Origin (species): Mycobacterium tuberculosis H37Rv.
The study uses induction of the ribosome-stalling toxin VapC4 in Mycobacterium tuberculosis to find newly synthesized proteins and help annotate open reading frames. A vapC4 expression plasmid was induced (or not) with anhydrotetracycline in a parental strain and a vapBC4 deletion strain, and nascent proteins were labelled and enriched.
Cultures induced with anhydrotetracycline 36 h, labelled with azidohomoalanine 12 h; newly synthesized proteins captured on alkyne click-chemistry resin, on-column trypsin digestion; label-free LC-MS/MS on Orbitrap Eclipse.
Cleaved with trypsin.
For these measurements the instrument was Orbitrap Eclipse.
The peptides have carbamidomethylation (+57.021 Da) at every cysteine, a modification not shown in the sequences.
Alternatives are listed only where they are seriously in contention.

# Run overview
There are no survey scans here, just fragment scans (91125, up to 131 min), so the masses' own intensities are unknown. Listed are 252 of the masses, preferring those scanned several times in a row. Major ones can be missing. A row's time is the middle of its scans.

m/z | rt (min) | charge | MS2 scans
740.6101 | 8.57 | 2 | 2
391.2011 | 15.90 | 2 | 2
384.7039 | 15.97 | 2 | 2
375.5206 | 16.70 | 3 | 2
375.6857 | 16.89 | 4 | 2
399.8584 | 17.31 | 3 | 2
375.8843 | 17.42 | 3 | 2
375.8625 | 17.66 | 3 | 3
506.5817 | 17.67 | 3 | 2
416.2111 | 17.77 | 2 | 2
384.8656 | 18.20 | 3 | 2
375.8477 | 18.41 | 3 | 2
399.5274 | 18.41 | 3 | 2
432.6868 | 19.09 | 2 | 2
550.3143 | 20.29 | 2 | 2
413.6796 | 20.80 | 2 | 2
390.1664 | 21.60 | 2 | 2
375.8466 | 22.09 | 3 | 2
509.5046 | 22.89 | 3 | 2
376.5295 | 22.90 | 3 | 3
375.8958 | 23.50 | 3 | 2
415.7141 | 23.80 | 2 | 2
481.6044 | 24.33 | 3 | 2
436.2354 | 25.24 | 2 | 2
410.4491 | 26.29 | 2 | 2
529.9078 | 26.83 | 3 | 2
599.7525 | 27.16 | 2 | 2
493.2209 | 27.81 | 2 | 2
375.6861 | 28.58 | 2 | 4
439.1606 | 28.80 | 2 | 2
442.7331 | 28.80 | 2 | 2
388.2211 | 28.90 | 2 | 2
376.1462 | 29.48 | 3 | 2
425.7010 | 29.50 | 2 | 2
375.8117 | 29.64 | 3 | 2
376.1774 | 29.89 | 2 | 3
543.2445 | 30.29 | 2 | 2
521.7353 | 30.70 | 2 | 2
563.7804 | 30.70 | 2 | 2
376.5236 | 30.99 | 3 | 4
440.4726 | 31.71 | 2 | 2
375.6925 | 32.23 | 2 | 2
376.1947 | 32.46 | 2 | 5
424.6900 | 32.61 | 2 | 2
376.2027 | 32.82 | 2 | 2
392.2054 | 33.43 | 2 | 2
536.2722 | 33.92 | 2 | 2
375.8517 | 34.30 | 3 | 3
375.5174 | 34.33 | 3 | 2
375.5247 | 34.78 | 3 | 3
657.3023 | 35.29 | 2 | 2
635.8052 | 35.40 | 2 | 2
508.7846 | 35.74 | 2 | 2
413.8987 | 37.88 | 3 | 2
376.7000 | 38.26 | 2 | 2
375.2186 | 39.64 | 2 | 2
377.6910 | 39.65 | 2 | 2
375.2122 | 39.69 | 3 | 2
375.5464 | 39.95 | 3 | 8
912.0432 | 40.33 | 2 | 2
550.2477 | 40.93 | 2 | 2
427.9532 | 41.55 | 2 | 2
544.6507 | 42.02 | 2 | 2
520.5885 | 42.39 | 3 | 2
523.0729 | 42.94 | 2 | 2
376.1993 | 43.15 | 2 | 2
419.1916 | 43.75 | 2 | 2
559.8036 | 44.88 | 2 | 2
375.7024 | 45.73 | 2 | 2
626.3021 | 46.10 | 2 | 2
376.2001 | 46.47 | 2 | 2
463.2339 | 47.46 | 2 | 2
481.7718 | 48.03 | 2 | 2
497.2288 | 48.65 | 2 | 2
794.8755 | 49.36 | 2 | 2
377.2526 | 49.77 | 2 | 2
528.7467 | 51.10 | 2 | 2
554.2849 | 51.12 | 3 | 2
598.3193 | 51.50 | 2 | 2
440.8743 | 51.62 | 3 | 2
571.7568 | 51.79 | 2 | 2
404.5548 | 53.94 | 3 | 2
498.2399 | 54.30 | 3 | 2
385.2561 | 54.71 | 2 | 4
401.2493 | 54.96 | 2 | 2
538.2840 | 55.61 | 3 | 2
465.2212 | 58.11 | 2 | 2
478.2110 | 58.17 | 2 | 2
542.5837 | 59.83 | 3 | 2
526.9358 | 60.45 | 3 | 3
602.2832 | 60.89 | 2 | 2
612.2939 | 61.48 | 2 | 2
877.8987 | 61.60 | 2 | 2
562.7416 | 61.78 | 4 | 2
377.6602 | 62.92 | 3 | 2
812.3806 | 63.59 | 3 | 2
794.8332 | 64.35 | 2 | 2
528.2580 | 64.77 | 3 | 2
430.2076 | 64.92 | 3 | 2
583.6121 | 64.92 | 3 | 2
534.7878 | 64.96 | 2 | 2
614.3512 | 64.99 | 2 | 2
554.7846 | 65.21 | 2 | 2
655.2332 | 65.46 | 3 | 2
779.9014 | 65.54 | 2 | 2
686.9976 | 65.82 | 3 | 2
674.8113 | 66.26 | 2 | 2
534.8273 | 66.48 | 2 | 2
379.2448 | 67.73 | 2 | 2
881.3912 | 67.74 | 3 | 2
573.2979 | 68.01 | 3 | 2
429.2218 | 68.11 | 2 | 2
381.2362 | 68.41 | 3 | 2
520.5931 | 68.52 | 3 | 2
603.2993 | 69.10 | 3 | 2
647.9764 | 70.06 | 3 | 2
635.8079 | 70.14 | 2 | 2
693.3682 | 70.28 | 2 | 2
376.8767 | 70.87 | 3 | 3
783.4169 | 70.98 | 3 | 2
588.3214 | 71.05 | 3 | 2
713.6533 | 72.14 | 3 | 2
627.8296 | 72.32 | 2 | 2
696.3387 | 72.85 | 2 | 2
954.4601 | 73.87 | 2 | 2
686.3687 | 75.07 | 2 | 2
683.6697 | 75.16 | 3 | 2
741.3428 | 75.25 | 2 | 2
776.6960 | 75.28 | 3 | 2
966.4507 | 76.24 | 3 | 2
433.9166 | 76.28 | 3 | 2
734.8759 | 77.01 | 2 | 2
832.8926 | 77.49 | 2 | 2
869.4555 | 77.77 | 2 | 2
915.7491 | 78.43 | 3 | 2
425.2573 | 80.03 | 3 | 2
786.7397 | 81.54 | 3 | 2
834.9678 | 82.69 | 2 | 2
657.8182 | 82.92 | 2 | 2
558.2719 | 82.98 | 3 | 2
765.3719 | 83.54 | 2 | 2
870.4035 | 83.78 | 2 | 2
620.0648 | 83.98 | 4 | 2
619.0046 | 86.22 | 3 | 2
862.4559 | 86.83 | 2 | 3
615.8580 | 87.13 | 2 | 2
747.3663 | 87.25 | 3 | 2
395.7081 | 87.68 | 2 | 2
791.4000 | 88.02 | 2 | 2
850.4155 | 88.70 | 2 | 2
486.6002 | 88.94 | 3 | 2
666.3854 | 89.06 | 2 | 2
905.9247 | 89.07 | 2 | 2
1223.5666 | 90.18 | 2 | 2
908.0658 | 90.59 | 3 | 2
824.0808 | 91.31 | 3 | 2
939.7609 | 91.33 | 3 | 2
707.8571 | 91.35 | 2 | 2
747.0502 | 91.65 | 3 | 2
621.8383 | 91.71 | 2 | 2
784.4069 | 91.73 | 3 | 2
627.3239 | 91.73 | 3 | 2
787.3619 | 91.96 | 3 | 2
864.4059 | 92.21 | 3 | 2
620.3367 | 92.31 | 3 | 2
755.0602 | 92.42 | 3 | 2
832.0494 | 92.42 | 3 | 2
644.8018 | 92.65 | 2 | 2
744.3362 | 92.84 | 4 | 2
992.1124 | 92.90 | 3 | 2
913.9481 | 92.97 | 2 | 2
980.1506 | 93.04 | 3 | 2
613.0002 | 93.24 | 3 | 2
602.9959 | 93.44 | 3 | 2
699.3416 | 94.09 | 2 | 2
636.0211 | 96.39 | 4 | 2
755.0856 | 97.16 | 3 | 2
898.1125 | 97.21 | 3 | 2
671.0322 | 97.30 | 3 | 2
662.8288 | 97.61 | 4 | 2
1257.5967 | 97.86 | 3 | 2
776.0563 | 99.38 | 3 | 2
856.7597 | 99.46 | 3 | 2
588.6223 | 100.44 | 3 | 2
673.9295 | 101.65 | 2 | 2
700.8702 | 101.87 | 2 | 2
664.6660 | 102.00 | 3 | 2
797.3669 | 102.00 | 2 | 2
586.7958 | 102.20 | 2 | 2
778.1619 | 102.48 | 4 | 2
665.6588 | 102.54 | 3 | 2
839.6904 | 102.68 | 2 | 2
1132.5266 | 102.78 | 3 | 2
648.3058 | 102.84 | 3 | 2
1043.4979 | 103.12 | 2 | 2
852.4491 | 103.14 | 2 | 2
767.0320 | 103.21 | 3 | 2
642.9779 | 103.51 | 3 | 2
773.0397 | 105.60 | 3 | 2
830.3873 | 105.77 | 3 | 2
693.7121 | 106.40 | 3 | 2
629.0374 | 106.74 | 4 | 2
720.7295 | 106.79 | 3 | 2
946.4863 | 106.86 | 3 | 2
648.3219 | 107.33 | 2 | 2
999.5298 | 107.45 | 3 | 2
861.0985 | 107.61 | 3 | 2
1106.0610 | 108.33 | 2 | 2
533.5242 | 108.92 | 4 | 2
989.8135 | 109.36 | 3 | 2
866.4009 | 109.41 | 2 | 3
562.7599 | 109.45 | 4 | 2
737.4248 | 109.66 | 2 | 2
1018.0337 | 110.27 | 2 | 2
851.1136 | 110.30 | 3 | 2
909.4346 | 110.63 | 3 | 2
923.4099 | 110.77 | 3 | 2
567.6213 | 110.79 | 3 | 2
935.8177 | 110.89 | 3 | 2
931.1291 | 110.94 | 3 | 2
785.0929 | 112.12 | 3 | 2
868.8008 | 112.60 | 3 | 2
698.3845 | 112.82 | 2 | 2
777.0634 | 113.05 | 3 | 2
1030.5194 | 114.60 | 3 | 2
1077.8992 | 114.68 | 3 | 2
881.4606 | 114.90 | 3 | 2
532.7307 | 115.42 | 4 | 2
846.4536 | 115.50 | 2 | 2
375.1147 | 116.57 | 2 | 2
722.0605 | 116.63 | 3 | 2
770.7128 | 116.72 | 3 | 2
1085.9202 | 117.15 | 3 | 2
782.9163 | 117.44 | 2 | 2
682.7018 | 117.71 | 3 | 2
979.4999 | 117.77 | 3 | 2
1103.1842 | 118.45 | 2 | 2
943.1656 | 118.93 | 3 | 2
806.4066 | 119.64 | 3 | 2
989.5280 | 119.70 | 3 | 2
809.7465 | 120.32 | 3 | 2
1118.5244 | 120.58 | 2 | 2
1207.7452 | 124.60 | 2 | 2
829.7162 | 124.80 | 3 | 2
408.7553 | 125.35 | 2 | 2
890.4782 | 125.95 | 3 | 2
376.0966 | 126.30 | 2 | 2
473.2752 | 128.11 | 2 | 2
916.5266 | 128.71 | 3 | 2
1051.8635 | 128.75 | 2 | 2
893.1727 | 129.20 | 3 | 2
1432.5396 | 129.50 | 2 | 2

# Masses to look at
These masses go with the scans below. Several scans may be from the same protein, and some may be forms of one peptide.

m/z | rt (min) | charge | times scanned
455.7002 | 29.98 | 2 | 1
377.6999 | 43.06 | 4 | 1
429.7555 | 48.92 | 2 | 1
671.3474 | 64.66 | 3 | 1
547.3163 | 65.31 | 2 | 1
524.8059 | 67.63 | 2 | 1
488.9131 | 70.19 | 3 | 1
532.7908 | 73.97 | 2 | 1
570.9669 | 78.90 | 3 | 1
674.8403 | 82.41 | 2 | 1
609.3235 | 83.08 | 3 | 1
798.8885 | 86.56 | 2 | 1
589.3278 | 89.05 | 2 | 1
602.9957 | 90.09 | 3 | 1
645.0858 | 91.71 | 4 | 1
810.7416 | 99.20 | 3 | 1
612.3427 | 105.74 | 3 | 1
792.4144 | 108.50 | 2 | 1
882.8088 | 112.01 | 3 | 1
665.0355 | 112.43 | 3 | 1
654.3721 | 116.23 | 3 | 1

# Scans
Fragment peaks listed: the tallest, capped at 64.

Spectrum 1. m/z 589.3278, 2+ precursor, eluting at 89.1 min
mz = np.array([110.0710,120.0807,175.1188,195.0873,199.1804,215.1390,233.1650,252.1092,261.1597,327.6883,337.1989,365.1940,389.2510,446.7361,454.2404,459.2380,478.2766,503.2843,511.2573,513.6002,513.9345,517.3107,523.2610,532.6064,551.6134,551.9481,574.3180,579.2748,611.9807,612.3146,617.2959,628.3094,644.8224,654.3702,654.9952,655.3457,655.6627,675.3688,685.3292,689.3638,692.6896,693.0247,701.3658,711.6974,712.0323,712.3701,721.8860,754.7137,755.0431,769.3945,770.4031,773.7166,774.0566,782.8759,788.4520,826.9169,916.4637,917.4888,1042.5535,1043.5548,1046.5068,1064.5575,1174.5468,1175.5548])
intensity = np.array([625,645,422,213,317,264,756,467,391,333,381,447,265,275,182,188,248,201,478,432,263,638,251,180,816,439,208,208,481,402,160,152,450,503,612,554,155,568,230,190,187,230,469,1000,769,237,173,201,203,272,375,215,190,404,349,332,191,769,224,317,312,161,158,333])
ID: LFEITAGLADK
P(correct): 0.99
From: Probable conserved membrane protein (Rv3888c, O05456)
Fragment matches: y9 = 917.4888; a2 = 233.1650; imm F = 120.0807; b6 = 675.3688; b2 = 261.1597; y8 = 788.4520; y6 = 574.3180; b4 = 503.2843; y10 = 1064.5575
Apparently also in the isolation window: IGGHLLEEFDHQLTR, charge 3, m/z 588.97; its peaks: y1 = 175.1188; b4 = 365.1940; y3 = 389.2510; b5 = 478.2766; y4 = 517.3107; y5 = 654.3702; y6 = 769.3945; y7 = 916.4637; y9 = 1174.5468

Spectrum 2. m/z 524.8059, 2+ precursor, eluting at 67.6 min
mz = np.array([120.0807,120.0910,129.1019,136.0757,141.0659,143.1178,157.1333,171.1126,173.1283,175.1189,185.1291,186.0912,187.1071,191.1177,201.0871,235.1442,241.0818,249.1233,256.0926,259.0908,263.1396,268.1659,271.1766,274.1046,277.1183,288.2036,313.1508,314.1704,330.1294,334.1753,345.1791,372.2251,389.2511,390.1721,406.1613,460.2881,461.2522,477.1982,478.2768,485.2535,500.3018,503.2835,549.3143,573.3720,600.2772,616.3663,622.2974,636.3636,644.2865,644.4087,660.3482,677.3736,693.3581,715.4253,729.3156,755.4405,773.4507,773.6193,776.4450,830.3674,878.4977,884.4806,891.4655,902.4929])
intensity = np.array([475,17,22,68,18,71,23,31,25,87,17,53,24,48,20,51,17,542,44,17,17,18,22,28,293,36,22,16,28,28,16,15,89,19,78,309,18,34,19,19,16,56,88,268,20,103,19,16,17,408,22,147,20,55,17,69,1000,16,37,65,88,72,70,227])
ID: AVYVIGEVAK
P(correct): 0.90
From: Serine/threonine-protein kinase PknJ (pknJ, P9WI67)
Fragment matches: b9 = 902.4929; y6 = 616.3663; y8 = 878.4977; b9-18 = 884.4806; a2 = 143.1178; imm Y = 136.0757; y5 = 503.2835; b2 = 171.1126; b3 = 334.1753; y1-18 = 129.1019
Apparently also in the isolation window: FEEALATIR, charge 2, m/z 525.29; its peaks: y1 = 175.1189; b2 = 277.1183; y2 = 288.2036; y3 = 389.2511; b3 = 406.1613; y4 = 460.2881; b4 = 477.1982; y5 = 573.3720; y6 = 644.4087; y7 = 773.4507

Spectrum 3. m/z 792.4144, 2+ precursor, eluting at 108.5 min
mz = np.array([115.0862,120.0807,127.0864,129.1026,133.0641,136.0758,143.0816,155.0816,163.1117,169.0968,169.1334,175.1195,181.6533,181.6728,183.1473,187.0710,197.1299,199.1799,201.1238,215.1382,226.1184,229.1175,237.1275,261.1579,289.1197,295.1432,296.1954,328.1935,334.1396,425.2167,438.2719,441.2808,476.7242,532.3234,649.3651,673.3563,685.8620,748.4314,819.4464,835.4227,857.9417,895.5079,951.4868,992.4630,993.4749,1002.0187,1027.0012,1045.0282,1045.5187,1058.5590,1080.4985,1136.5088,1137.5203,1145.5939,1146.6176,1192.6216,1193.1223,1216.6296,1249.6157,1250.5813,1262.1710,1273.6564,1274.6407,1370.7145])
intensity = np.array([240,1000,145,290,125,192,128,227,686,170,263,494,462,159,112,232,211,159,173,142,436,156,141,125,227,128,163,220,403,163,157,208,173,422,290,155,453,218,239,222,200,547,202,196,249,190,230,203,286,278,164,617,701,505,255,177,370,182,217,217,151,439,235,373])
ID: AAAPGASYFVLVFDR
P(correct): 0.99
From: 2-heptyl-1-hydroxyquinolin-4(1H)-one methyltransferase (htm, P9WKL5)
Fragment matches: imm F = 120.0807; y7 = 895.5079; y9 = 1145.5939; y1 = 175.1195; y12^2 = 685.8620; y11 = 1273.6564; int. APG = 226.1184; y12 = 1370.7145; y5 = 649.3651; y8 = 1058.5590; a2 = 115.0862; y6 = 748.4314; imm Y = 136.0758; y10 = 1216.6296; b2 = 143.0816

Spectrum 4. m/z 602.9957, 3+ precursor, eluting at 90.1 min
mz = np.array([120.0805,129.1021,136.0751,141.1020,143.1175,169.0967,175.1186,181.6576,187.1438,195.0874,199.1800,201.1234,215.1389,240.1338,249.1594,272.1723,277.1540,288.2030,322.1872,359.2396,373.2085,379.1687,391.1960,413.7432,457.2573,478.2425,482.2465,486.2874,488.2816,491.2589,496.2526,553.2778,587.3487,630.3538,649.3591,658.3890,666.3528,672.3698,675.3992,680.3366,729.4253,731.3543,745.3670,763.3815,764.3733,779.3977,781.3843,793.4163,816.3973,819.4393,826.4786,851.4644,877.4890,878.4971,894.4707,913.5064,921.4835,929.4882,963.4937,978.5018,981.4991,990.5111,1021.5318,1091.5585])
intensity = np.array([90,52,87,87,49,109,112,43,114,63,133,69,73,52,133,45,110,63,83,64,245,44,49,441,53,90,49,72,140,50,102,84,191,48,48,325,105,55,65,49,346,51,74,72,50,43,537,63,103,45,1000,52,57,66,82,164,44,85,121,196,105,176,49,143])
ID: GHTTVGLDLSPAAVELAR
P(correct): 0.99
From: 2-heptyl-1-hydroxyquinolin-4(1H)-one methyltransferase (htm, P9WKL5)
Fragment matches: y8 = 826.4786; b8 = 781.3843; y8^2 = 413.7432; y7 = 729.4253; y6 = 658.3890; y5 = 587.3487; y9 = 913.5064; y4 = 488.2816; b10-18 = 963.4937; y1 = 175.1186; int. PA = 169.0967; b10 = 981.4991; b7 = 666.3528; b5 = 496.2526; b5-18 = 478.2425; int. PA-28 = 141.1020; b6 = 553.2778; b9 = 894.4707; b8-18 = 763.3815; int. TV = 201.1234; y3 = 359.2396; b2 = 195.0874; y9^2 = 457.2573; int. PAA = 240.1338; b10^2 = 491.2589; b8^2 = 391.1960; b10-18^2 = 482.2465; b4-18 = 379.1687
Apparently also in the isolation window: LTGNFWLPEK, charge 2, m/z 602.82; its peaks: b2 = 215.1389; y3 = 373.2085; y5 = 672.3698; y6 = 819.4393; b8 = 929.4882; y8 = 990.5111; y9 = 1091.5585

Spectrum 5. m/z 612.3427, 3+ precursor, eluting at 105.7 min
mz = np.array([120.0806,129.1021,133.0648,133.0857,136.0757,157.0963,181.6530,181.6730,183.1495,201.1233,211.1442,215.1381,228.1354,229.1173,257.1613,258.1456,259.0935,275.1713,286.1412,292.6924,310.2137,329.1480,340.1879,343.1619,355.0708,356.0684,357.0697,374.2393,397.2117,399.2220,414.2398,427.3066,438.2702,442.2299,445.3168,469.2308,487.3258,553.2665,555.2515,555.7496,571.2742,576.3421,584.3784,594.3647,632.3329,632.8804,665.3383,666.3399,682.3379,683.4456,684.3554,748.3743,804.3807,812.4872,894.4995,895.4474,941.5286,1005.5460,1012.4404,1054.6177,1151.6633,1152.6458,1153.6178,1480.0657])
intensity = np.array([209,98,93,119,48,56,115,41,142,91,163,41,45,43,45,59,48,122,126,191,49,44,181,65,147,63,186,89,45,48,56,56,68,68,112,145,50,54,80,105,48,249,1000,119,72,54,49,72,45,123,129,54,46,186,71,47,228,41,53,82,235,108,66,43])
ID: GDLGVELPLEEVPLVQK
P(correct): 0.99
From: Pyruvate kinase (pyk, P9WKE5)
Fragment matches: y5 = 584.3784; y10^2 = 576.3421; y10 = 1151.6633; y8 = 941.5286; y5^2 = 292.6924; y7 = 812.4872; int. ELP = 340.1879; int. LP = 211.1442; int. PLEE = 469.2308; int. LP-28 = 183.1495; b7 = 684.3554; b3 = 286.1412; y6 = 683.4456; y2 = 275.1713; y1-18 = 129.1021; int. DL-28 = 201.1233; y3 = 374.2393; y9 = 1054.6177; b7-18 = 666.3399; b9 = 894.4995; int. PLVQ = 438.2702; b5 = 442.2299; b4 = 343.1619; a3 = 258.1456; int. GV = 157.0963; b6-18 = 553.2665; y11^2 = 632.8804; y4 = 487.3258; int. VPL = 310.2137; int. EE = 259.0935; int. LGVE = 399.2220; b6 = 571.2742; y2-18 = 257.1613; int. VQ = 228.1354; int. DL = 229.1173

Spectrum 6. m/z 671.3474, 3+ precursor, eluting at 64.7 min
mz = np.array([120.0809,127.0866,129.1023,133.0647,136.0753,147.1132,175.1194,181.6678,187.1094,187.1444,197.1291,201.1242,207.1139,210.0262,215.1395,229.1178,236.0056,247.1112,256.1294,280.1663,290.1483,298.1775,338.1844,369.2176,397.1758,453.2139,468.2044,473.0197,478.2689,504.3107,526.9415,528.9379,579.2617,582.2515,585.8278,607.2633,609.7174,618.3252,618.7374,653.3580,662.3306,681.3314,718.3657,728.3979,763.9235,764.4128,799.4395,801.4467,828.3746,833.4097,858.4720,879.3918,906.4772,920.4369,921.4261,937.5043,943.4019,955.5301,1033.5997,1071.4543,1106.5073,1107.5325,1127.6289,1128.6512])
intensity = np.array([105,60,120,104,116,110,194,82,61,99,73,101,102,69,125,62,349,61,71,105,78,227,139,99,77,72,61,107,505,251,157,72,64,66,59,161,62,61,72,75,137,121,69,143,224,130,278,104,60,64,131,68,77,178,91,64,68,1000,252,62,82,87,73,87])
ID: EADVAAGLDHPNIVAVHQR
P(correct): 0.90
From: Serine/threonine-protein kinase PknJ (pknJ, P9WI67)
Fragment matches: y15^2 = 799.4395; y9 = 1033.5997; y14^2 = 763.9235; y1 = 175.1194; y13^2 = 728.3979; b4-18 = 397.1758; y17^2 = 906.4772; b5-18 = 468.2044; y10^2 = 585.8278

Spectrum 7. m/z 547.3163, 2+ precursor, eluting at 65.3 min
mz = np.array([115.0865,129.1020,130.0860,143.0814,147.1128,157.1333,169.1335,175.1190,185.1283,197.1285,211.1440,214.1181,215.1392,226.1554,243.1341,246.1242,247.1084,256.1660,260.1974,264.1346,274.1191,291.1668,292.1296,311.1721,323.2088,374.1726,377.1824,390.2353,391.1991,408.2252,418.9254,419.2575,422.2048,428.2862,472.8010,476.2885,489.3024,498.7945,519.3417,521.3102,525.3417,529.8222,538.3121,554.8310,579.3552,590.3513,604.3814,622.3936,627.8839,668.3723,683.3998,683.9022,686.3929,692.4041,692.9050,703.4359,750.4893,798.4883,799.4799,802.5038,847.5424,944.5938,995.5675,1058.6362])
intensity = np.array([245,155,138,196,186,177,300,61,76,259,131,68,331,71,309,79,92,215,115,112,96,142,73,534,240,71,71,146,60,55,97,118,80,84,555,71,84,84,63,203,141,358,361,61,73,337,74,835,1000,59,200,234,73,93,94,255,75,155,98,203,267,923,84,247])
ID: QYVITVVSGK
P(correct): 0.99
From: Probable conserved membrane protein (Rv3888c, O05456)
Fragment matches: p-18^2 = 538.3121; y6 = 590.3513; y7 = 703.4359; y8 = 802.5038; y1 = 147.1128; y1-18 = 129.1020; y4 = 390.2353; y3 = 291.1668; y1-17 = 130.0860; a2 = 264.1346; b2-18 = 274.1191; y5 = 489.3024; b2 = 292.1296; b6-18 = 686.3929; b3-17 = 374.1726; b3 = 391.1991
Apparently also in the isolation window: AALEPVNPPKPPPAIK, charge 3, m/z 546.99; its peaks: b2 = 143.0814; b3 = 256.1660; y2 = 260.1974; y4 = 428.2862; y5 = 525.3417; y6 = 622.3936; y7 = 750.4893; y8 = 847.5424; y9 = 944.5938; y10 = 1058.6362

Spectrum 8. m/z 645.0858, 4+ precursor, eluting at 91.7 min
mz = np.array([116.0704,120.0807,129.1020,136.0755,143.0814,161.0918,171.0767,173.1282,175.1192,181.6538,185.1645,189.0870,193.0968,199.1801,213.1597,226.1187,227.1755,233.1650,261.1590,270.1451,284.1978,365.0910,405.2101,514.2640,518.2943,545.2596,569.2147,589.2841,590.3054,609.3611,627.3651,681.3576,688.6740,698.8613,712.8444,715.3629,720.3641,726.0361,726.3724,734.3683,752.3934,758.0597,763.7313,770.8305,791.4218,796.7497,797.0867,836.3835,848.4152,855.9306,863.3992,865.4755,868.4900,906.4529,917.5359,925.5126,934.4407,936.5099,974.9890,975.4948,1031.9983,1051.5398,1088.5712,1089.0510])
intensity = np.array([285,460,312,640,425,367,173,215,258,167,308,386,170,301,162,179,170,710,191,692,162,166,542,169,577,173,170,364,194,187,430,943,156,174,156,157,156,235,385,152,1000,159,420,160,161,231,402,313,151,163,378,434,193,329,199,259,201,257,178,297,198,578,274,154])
ID: STVILNHTDSITDKDALAYLTER as its M+1 isotope
P(correct): 0.99
From: Probable conserved membrane protein (Rv3888c, O05456)
Fragment matches: y6 = 752.3934; y5 = 681.3576; b3-18 = 270.1451; imm Y = 136.0755; y9 = 1051.5398; y4 = 518.2943; y3 = 405.2101; y7 = 865.4755; y20^3 = 763.7313; y21^3 13C = 797.0867; b2 = 189.0870; y19^3 13C = 726.3724; a2 = 161.0918; y16^2 = 906.4529; int. VI-28 = 185.1645; int. IL-28 = 199.1801; y17^2 13C = 975.4948; y1 = 175.1192; y8 = 936.5099; y19^3 = 726.0361; y21^3 = 796.7497; y18^2 = 1031.9983; y17^2 = 974.9890; b2-18 = 171.0767; int. IL = 227.1755; y15^2 = 855.9306; int. VI = 213.1597

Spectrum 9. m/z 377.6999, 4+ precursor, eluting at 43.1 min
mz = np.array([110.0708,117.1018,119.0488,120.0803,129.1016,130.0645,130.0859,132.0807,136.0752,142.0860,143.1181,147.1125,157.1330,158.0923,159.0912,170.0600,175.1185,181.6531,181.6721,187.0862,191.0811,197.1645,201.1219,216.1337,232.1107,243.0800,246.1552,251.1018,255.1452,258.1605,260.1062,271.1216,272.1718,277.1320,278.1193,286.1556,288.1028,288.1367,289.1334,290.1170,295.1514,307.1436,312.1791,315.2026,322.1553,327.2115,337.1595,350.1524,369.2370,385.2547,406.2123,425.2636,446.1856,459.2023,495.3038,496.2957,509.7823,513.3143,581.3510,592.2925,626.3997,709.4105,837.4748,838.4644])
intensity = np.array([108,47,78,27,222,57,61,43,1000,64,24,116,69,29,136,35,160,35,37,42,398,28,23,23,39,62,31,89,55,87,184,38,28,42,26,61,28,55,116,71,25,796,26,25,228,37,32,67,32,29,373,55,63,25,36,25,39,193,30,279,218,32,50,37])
ID: ALDYAHQQGVIHR
P(correct): 0.99
From: Serine/threonine-protein kinase PknJ (pknJ, P9WI67)
Fragment matches: imm Y = 136.0752; y1 = 175.1185; imm H = 110.0708; a2 = 157.1330; y3 = 425.2636; y7 = 837.4748; y6 = 709.4105; int. AHQ = 337.1595; y5 = 581.3510; y1-17 = 158.0923; y2 = 312.1791; y2-17 = 295.1514

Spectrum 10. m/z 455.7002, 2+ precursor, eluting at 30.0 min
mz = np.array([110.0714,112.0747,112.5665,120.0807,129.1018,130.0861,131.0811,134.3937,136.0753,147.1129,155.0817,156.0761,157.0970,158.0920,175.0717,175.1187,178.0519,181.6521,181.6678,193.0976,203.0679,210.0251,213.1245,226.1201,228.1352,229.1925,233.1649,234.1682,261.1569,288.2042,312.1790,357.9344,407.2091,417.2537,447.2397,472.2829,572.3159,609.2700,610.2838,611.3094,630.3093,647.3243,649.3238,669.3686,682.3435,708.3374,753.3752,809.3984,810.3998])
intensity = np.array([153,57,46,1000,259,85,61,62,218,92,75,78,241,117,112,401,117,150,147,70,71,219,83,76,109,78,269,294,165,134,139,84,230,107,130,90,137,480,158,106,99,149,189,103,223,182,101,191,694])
ID: DSVSDTMR
P(correct): 0.95
From: Probable conserved membrane protein (Rv3888c, O05456)
Fragment matches: y5 = 609.2700; y1 = 175.1187; y3 = 407.2091; y6 = 708.3374; y1-17 = 158.0920; a2 = 175.0717; b2 = 203.0679

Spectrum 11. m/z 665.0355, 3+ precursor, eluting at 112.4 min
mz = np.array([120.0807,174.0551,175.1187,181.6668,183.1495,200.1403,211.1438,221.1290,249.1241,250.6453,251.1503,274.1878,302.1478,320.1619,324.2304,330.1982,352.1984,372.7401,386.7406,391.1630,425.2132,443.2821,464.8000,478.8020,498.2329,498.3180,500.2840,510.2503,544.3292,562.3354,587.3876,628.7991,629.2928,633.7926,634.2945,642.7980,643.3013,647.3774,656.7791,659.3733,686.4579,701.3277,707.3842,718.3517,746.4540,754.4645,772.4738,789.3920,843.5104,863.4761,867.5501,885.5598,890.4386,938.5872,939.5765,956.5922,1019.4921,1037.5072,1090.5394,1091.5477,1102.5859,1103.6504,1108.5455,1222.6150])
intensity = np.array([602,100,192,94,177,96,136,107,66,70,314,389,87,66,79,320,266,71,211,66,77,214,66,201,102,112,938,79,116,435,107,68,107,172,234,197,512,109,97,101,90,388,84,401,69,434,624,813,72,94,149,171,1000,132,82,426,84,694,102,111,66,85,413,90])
ID: LHTPLPLLAFTAW[Dioxidation]PEVR
P(correct): 0.90
From: Pyruvate kinase (pyk, P9WKE5)
Fragment matches: y7 = 890.4386; y4 = 500.2840; y6 = 789.3920; y8 = 1037.5072; b7 = 772.4738; imm F = 120.0807; b5 = 562.3354; b7-18 = 754.4645; b9 = 956.5922; y9 = 1108.5455; y5 = 718.3517; y2 = 274.1878; y5-17 = 701.3277; b6^2 = 330.1982; b2 = 251.1503; b3 = 352.1984; b8^2 = 443.2821; b7^2 = 386.7406; b9^2 = 478.8020; y1 = 175.1187; int. PL-28 = 183.1495; b8 = 885.5598; b8-18 = 867.5501; int. PL = 211.1438; b9-18 = 938.5872; b5-18 = 544.3292; y9-18 13C = 1091.5477; int. FT-28 = 221.1290; y9-18 = 1090.5394; int. AFT-18 = 302.1478; y8-18 = 1019.4921; y12-18^2 = 707.3842; int. LPL = 324.2304; y8-18^2 = 510.2503; y4^2 = 250.6453; int. AFT = 320.1619; int. FT = 249.1241; int. TAW[Dioxidation] = 391.1630

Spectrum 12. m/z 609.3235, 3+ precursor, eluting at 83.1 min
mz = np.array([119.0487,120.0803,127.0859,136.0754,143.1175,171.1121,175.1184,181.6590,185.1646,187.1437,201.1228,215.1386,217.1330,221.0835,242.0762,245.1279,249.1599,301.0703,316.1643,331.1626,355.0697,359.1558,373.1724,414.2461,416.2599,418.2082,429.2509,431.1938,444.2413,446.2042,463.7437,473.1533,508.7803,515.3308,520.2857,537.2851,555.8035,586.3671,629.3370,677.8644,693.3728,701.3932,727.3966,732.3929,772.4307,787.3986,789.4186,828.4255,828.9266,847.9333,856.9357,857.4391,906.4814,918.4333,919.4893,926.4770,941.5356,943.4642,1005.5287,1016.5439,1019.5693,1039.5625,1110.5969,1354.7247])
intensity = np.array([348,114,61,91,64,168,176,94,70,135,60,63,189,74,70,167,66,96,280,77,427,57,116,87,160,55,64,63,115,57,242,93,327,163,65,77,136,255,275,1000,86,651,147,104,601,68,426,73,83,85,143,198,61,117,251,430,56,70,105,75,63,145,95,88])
ID: LGSDVPFALHGGTALGTGR
P(correct): 0.99
From: 4-diphosphocytidyl-2-C-methyl-D-erythritol kinase (ispE, P9WKG7)
Fragment matches: y14^2 = 677.8644; y10 = 926.4770; y9 = 789.4186; y3-17 = 316.1643; y13^2 = 629.3370; y10^2 = 463.7437; y18^2 13C = 857.4391; int. PF-28 = 217.1330; y1 = 175.1184; b2 = 171.1121; int. PF = 245.1279; y15^2 = 727.3966; y11 = 1039.5625; y18^2 = 856.9357; y12^2 = 555.8035; b4 = 373.1724; imm F = 120.0803; y8 = 732.3929; y12 = 1110.5969; y14 = 1354.7247; y18-18^2 = 847.9333; y17^2 13C = 828.9266; y17^2 = 828.4255; b8 = 787.3986; y11^2 = 520.2857; a2 = 143.1175; int. PFAL = 429.2509; int. GSDV = 359.1558
Apparently also in the isolation window: SGGPFADAVAAVR, charge 2, m/z 609.32; its peaks: y4 = 416.2599; b5 = 446.2042; y5 = 515.3308; y6 = 586.3671; y7 = 701.3932; y8 = 772.4307; y10 = 1016.5439

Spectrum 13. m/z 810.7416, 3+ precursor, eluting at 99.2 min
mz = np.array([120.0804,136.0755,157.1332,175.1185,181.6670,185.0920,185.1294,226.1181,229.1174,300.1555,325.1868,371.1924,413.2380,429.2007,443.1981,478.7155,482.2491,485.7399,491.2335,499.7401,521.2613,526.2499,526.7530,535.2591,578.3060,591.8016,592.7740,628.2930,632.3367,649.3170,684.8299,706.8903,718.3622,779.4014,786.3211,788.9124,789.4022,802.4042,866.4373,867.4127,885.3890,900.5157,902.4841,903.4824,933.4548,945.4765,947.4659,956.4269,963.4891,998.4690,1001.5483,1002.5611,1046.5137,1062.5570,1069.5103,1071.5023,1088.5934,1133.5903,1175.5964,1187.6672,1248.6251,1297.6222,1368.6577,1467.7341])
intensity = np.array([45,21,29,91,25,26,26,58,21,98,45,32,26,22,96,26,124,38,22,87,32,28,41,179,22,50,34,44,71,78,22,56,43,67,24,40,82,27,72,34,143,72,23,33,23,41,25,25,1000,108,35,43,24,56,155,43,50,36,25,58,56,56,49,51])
ID: ECRPENVIAIDAVPSFGTLADR
P(correct): 0.99
From: Probable conserved membrane protein (Rv3888c, O05456)
Fragment matches: y9 = 963.4891; b9^2 = 535.2591; b9 = 1069.5103; b7 = 885.3890; y9^2 = 482.2491; b8 = 998.4690; int. AID = 300.1555; b7^2 = 443.1981; y1 = 175.1185; b8^2 = 499.7401; b11^2 = 649.3170; y8 = 866.4373; y6 = 632.3367; y7 = 779.4014; y12 = 1248.6251; y10 = 1062.5570; b11 = 1297.6222; b13 = 1467.7341; b10^2 = 591.8016; b12 = 1368.6577; imm F = 120.0804; y9-18 = 945.4765; y11 = 1133.5903; int. AIDA = 371.1924; int. IA-28 = 157.1332; b9-18^2 = 526.2499; int. IAID = 413.2380; int. IA = 185.1294; int. PS = 185.0920; b6 = 786.3211; b12^2 = 684.8299; int. ID = 229.1174
Apparently also in the isolation window: ADFDAVVLAGGATAWR, charge 2, m/z 810.41; its peaks: y7 = 718.3622; y8 = 789.4022; y9 = 902.4841; y10 = 1001.5483

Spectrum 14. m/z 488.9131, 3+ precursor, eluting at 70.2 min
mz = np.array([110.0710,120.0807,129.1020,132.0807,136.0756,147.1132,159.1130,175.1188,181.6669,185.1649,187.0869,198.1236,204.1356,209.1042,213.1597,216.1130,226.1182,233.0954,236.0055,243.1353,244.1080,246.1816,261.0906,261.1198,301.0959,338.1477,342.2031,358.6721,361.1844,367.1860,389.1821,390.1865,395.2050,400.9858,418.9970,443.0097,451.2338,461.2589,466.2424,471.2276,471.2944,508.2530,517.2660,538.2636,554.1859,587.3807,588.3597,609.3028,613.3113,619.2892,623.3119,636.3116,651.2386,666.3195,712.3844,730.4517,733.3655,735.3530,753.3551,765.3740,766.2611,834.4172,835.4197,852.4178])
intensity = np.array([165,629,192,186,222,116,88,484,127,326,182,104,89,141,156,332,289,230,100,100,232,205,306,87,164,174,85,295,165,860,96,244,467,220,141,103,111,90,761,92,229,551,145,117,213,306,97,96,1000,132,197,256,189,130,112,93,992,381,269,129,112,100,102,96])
ID: AHELSAGSVFAGYR
P(correct): 0.99
From: Serine/threonine-protein kinase PknJ (pknJ, P9WI67)
Fragment matches: y5 = 613.3113; y4 = 466.2424; imm F = 120.0807; y1 = 175.1188; y3 = 395.2050; b8-18 = 735.3530; b4^2 = 226.1182; b8 = 753.3551; imm Y = 136.0756; b3 = 338.1477; imm H = 110.0710; b2 = 209.1042; b7 = 666.3195; b5 = 538.2636; y6 = 712.3844; b4 = 451.2338; b9-18 13C = 835.4197; b9-18 = 834.4172; b9 = 852.4178; b6 = 609.3028
Apparently also in the isolation window: GWPQFADR, charge 2, m/z 488.74; its peaks: b2 = 244.1080; y3 = 361.1844; y4 = 508.2530; y5 = 636.3116; y6 = 733.3655

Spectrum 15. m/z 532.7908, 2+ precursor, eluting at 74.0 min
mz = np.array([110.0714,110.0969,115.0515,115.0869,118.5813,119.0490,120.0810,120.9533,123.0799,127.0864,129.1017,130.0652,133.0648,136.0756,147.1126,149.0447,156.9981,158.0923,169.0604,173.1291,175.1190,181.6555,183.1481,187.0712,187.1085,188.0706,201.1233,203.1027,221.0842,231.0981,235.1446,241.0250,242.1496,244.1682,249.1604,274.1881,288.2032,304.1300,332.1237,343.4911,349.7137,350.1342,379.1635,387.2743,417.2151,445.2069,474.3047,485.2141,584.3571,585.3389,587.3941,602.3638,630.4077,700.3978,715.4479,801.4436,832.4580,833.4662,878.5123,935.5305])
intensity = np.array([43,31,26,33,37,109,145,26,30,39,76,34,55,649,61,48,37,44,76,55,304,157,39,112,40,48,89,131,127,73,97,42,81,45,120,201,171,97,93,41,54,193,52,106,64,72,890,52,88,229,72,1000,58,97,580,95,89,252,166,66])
ID: EGYLQSIVR
P(correct): 0.99
From: 2-heptyl-1-hydroxyquinolin-4(1H)-one methyltransferase (htm, P9WKL5)
Fragment matches: y5 = 602.3638; y4 = 474.3047; imm Y = 136.0756; y6 = 715.4479; y1 = 175.1190; y5-17 = 585.3389; y2 = 274.1881; b3 = 350.1342; y7 = 878.5123; b2 = 187.0712; y3 = 387.2743; b3-18 = 332.1237; int. SI = 201.1233; y5-18 = 584.3571; int. LQ = 242.1496; b2-18 = 169.0604; b4-18 = 445.2069; y8 = 935.5305; int. SI-28 = 173.1291; y6-17^2 = 349.7137; y1-17 = 158.0923

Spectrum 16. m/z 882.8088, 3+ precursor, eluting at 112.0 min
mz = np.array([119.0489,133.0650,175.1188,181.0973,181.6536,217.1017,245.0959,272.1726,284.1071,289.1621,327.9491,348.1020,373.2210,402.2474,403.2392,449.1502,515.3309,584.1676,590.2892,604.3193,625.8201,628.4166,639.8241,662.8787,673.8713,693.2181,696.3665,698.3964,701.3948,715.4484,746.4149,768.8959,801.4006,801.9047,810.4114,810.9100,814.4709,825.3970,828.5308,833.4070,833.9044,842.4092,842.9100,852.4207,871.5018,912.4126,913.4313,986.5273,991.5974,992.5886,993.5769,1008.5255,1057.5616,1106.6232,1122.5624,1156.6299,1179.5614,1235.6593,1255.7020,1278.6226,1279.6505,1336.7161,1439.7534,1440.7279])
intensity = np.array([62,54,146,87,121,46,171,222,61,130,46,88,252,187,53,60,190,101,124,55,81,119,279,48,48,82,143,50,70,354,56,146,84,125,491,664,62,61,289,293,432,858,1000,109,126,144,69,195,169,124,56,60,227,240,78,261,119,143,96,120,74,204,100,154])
ID: ADIDREPDPIGVLVVADGLNTLTPR
P(correct): 0.99
From: tRNA dimethylallyltransferase (miaA, A0A655IPS6)
Fragment matches: b12^2 = 639.8241; y11 = 1156.6299; y3 = 373.2210; y10 = 1057.5616; y2 = 272.1726; y9 = 986.5273; y1 = 175.1188; b8 = 912.4126; b13^2 = 696.3665; y8 = 871.5018; b11^2 = 590.2892; b12 = 1278.6226; b11 = 1179.5614; y12 = 1255.7020; b10 = 1122.5624; y6 = 701.3948; y7 = 814.4709

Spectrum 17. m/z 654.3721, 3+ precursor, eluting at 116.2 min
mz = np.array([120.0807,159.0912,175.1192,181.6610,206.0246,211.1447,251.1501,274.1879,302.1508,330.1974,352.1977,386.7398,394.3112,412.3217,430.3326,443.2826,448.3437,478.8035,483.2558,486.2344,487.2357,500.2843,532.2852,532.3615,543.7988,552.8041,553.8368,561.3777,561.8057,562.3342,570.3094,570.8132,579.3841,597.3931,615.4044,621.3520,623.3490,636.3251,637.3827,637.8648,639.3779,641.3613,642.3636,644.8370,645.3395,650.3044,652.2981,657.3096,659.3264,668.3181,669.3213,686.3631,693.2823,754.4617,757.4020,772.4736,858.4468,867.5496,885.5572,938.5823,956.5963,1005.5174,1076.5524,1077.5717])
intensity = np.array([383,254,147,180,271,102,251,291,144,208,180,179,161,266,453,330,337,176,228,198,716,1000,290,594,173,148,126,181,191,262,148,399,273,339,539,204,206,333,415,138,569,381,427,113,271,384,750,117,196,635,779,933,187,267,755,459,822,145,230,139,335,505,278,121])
Relative to scan 11, the neutral mass is about 31.99 Da lighter. The peaks in common include that scan's b7^2, b8, b8^2, b9, b9^2, y1, y2 and y4. Moved by the same mass: that scan's y5 to 686.3631, y6 to 757.4020, y7 to 858.4468, y8 to 1005.5174, y9 to 1076.5524.
ID: LHTPLPLLAFTAWPEVR
P(correct): 0.99
From: Pyruvate kinase (pyk, P9WKE5)
Fragment matches: y4 = 500.2843; y5 = 686.3631; y7 = 858.4468; y6 = 757.4020; y8 = 1005.5174; b7 = 772.4736; imm F = 120.0807; b9 = 956.5963; b8^2 = 443.2826; y2 = 274.1879; y9 = 1076.5524; b7-18 = 754.4617; b5 = 562.3342; imm W = 159.0912; b2 = 251.1501; b8 = 885.5572; y4-17 = 483.2558; b6^2 = 330.1974; b3 = 352.1977; b7^2 = 386.7398; b9^2 = 478.8035; y1 = 175.1192; b8-18 = 867.5496; b9-18 = 938.5823; int. PL = 211.1447

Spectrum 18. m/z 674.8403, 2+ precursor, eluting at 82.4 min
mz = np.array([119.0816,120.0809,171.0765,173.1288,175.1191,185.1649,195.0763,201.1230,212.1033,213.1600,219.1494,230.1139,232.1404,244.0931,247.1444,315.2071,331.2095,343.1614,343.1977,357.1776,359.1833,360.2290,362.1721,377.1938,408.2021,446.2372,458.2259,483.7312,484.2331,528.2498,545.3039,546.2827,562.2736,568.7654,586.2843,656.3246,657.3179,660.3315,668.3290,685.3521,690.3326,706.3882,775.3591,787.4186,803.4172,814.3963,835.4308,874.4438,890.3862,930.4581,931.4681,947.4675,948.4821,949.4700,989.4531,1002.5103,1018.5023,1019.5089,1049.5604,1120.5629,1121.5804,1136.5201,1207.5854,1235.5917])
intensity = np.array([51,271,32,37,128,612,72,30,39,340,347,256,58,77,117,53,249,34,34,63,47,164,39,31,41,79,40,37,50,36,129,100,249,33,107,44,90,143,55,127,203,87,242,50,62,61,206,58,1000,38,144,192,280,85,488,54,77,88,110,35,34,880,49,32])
ID: LVFVDDDVDVGR
P(correct): 0.99
From: Uncharacterized protein Rv2895c (Rv2895c, P9WL31)
Fragment matches: y8 = 890.3862; y10 = 1136.5201; a2 = 185.1649; y9 = 989.4531; int. VF-28 = 219.1494; b2 = 213.1600; imm F = 120.0809; y3 = 331.2095; y7 = 775.3591; b3 = 360.2290; y6 = 660.3315; y5 = 545.3039; y1 = 175.1191; int. VF = 247.1444; y4 = 446.2372; y2 = 232.1404; int. FVD = 362.1721; y10^2 = 568.7654; y11 = 1235.5917

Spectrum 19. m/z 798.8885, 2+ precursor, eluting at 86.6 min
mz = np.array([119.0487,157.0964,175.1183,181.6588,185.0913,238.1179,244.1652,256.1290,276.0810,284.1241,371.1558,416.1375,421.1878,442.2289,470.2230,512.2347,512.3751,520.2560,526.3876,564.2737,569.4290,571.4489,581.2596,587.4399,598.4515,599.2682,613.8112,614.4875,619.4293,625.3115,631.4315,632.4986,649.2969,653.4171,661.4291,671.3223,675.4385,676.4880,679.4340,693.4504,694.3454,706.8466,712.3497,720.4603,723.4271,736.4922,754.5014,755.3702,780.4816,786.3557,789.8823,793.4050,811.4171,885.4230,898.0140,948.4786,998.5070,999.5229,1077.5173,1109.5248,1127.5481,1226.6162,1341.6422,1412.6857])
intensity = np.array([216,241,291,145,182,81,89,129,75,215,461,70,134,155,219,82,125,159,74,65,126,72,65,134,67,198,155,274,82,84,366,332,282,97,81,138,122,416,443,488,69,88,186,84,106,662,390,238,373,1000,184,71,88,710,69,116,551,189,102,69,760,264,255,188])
ID: SPADVELVHEVMDR
P(correct): 0.99
From: Pyruvate kinase (pyk, P9WKE5)
Fragment matches: y6 = 786.3557; y9 = 1127.5481; y7 = 885.4230; y8 = 998.5070; b4 = 371.1558; y1 = 175.1183; y5 = 649.2969; y10 = 1226.6162; y11 = 1341.6422; a2 = 157.0964; y13^2 = 755.3702; b5 = 470.2230; int. PAD = 284.1241; b6 = 599.2682; y12 = 1412.6857; b7 = 712.3497; p-18^2 = 789.8823; b2 = 185.0913; y4 = 520.2560; y10^2 = 613.8112; a5 = 442.2289; y11^2 = 671.3223; y3 = 421.1878; b3 = 256.1290; b9 = 948.4786; b10 = 1077.5173; b8 = 811.4171; y12^2 = 706.8466; int. PADVE = 512.2347; b3-18 = 238.1179; b8-18 = 793.4050; b7-18 = 694.3454; y9^2 = 564.2737; b6-18 = 581.2596

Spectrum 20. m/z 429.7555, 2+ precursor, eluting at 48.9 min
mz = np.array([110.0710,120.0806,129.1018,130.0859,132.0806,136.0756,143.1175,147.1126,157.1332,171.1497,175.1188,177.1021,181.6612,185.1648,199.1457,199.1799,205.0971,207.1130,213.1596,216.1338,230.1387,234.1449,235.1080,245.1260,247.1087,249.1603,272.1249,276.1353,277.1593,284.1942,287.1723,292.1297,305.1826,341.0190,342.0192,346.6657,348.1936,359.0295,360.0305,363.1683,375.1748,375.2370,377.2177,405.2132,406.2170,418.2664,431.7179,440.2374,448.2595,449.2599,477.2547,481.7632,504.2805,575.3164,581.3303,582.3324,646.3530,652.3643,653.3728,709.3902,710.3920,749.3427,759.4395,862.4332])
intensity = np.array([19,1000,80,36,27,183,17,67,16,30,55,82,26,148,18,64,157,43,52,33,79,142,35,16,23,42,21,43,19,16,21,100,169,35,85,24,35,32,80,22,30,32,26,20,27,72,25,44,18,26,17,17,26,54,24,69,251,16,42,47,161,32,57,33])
ID: VLAAELSR
P(correct): 0.99
From: Serine/threonine-protein kinase PknJ (pknJ, P9WI67)
Fragment matches: y6 = 646.3530; a2 = 185.1648; y7 = 759.4395; y1 = 175.1188; y5 = 575.3164; b2 = 213.1596; y3 = 375.2370; y4 = 504.2805; y2-17 = 245.1260; b3 = 284.1942
Apparently also in the isolation window: FGAYIASK, charge 2, m/z 428.73; its peaks: y1 = 147.1126; b2 = 205.0971; y2 = 234.1449; b3 = 276.1353; y3 = 305.1826; y4 = 418.2664; y5 = 581.3303; y6 = 652.3643; y7 = 709.3902

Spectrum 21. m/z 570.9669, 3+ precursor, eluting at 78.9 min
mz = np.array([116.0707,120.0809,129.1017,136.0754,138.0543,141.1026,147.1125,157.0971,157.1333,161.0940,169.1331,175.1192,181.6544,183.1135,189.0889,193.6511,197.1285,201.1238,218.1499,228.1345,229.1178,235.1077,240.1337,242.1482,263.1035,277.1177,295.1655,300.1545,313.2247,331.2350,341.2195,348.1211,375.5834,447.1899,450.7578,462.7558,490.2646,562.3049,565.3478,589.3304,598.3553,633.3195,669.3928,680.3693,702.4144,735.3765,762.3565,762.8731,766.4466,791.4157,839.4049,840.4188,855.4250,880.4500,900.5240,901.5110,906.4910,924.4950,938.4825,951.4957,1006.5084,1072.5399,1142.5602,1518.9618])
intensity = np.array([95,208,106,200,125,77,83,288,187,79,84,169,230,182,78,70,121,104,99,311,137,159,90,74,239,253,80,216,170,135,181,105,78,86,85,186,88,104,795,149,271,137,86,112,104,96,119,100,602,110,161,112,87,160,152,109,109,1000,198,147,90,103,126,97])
ID: VGAIVEAM[Oxidation]PFDPHLAK
P(correct): 0.99
From: Probable conserved membrane protein (Rv3888c, O05456)
Fragment matches: y8 = 924.4950; y5 = 565.3478; b3 = 228.1345; b2 = 157.0971; int. VEA = 300.1545; imm F = 120.0809; y8^2 = 462.7558; b4 = 341.2195; y3-18 = 313.2247; y3 = 331.2350; y10 = 1142.5602; y6 = 680.3693; y8-18 = 906.4910; a2 = 129.1017; int. EAM[Oxidation] = 348.1211; y2-17 = 201.1238; y2 = 218.1499; int. VEAM[Oxidation] = 447.1899; y1 = 147.1125; int. GAI = 242.1482

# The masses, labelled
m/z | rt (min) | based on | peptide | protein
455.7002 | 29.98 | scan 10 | DSVSDTMR | Probable conserved membrane protein (O05456)
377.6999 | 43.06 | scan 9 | ALDYAHQQGVIHR | pknJ
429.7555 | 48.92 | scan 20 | VLAAELSR | pknJ
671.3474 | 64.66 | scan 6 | EADVAAGLDHPNIVAVHQR | pknJ
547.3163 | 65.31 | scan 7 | QYVITVVSGK | Probable conserved membrane protein (O05456)
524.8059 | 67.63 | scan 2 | AVYVIGEVAK | pknJ
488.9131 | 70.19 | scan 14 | AHELSAGSVFAGYR | pknJ
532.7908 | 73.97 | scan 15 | EGYLQSIVR | htm
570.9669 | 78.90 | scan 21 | VGAIVEAM[Oxidation]PFDPHLAK | Probable conserved membrane protein (O05456)
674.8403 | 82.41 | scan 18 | LVFVDDDVDVGR | Rv2895c
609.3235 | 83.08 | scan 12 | LGSDVPFALHGGTALGTGR | ispE
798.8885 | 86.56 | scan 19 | SPADVELVHEVMDR | pyk
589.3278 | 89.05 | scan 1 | LFEITAGLADK | Probable conserved membrane protein (O05456)
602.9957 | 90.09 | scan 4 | GHTTVGLDLSPAAVELAR | htm
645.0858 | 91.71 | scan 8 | STVILNHTDSITDKDALAYLTER as its M+1 isotope | Probable conserved membrane protein (O05456)
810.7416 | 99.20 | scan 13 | ECRPENVIAIDAVPSFGTLADR | Probable conserved membrane protein (O05456)
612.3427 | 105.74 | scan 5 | GDLGVELPLEEVPLVQK | pyk
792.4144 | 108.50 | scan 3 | AAAPGASYFVLVFDR | htm
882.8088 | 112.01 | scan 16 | ADIDREPDPIGVLVVADGLNTLTPR | miaA
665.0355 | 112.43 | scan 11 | LHTPLPLLAFTAW[Dioxidation]PEVR | pyk
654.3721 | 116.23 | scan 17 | LHTPLPLLAFTAWPEVR | pyk

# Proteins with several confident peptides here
- Scans 1, 7, 8, 10, 13 and 21: 6 peptides of Probable conserved membrane protein (Rv3888c, O05456). These scans cover residues 29-36, 89-98, 116-137, 262-284, 288-303 and 321-331 of its 341 residues.
- Scans 2, 6, 9, 14 and 20: 5 peptides of Serine/threonine-protein kinase PknJ (pknJ, P9WI67). These scans cover residues 2-15, 44-51, 62-80 and 113-135 of its 589 residues.
- Scans 3, 4 and 15: 3 peptides of 2-heptyl-1-hydroxyquinolin-4(1H)-one methyltransferase (htm, P9WKL5). These scans cover residues 84-101 and 147-170 of its 241 residues.
- Scans 5, 11, 17 and 19: 3 peptides of Pyruvate kinase (pyk, P9WKE5). These scans cover residues 195-208, 243-259 and 386-402 of its 472 residues.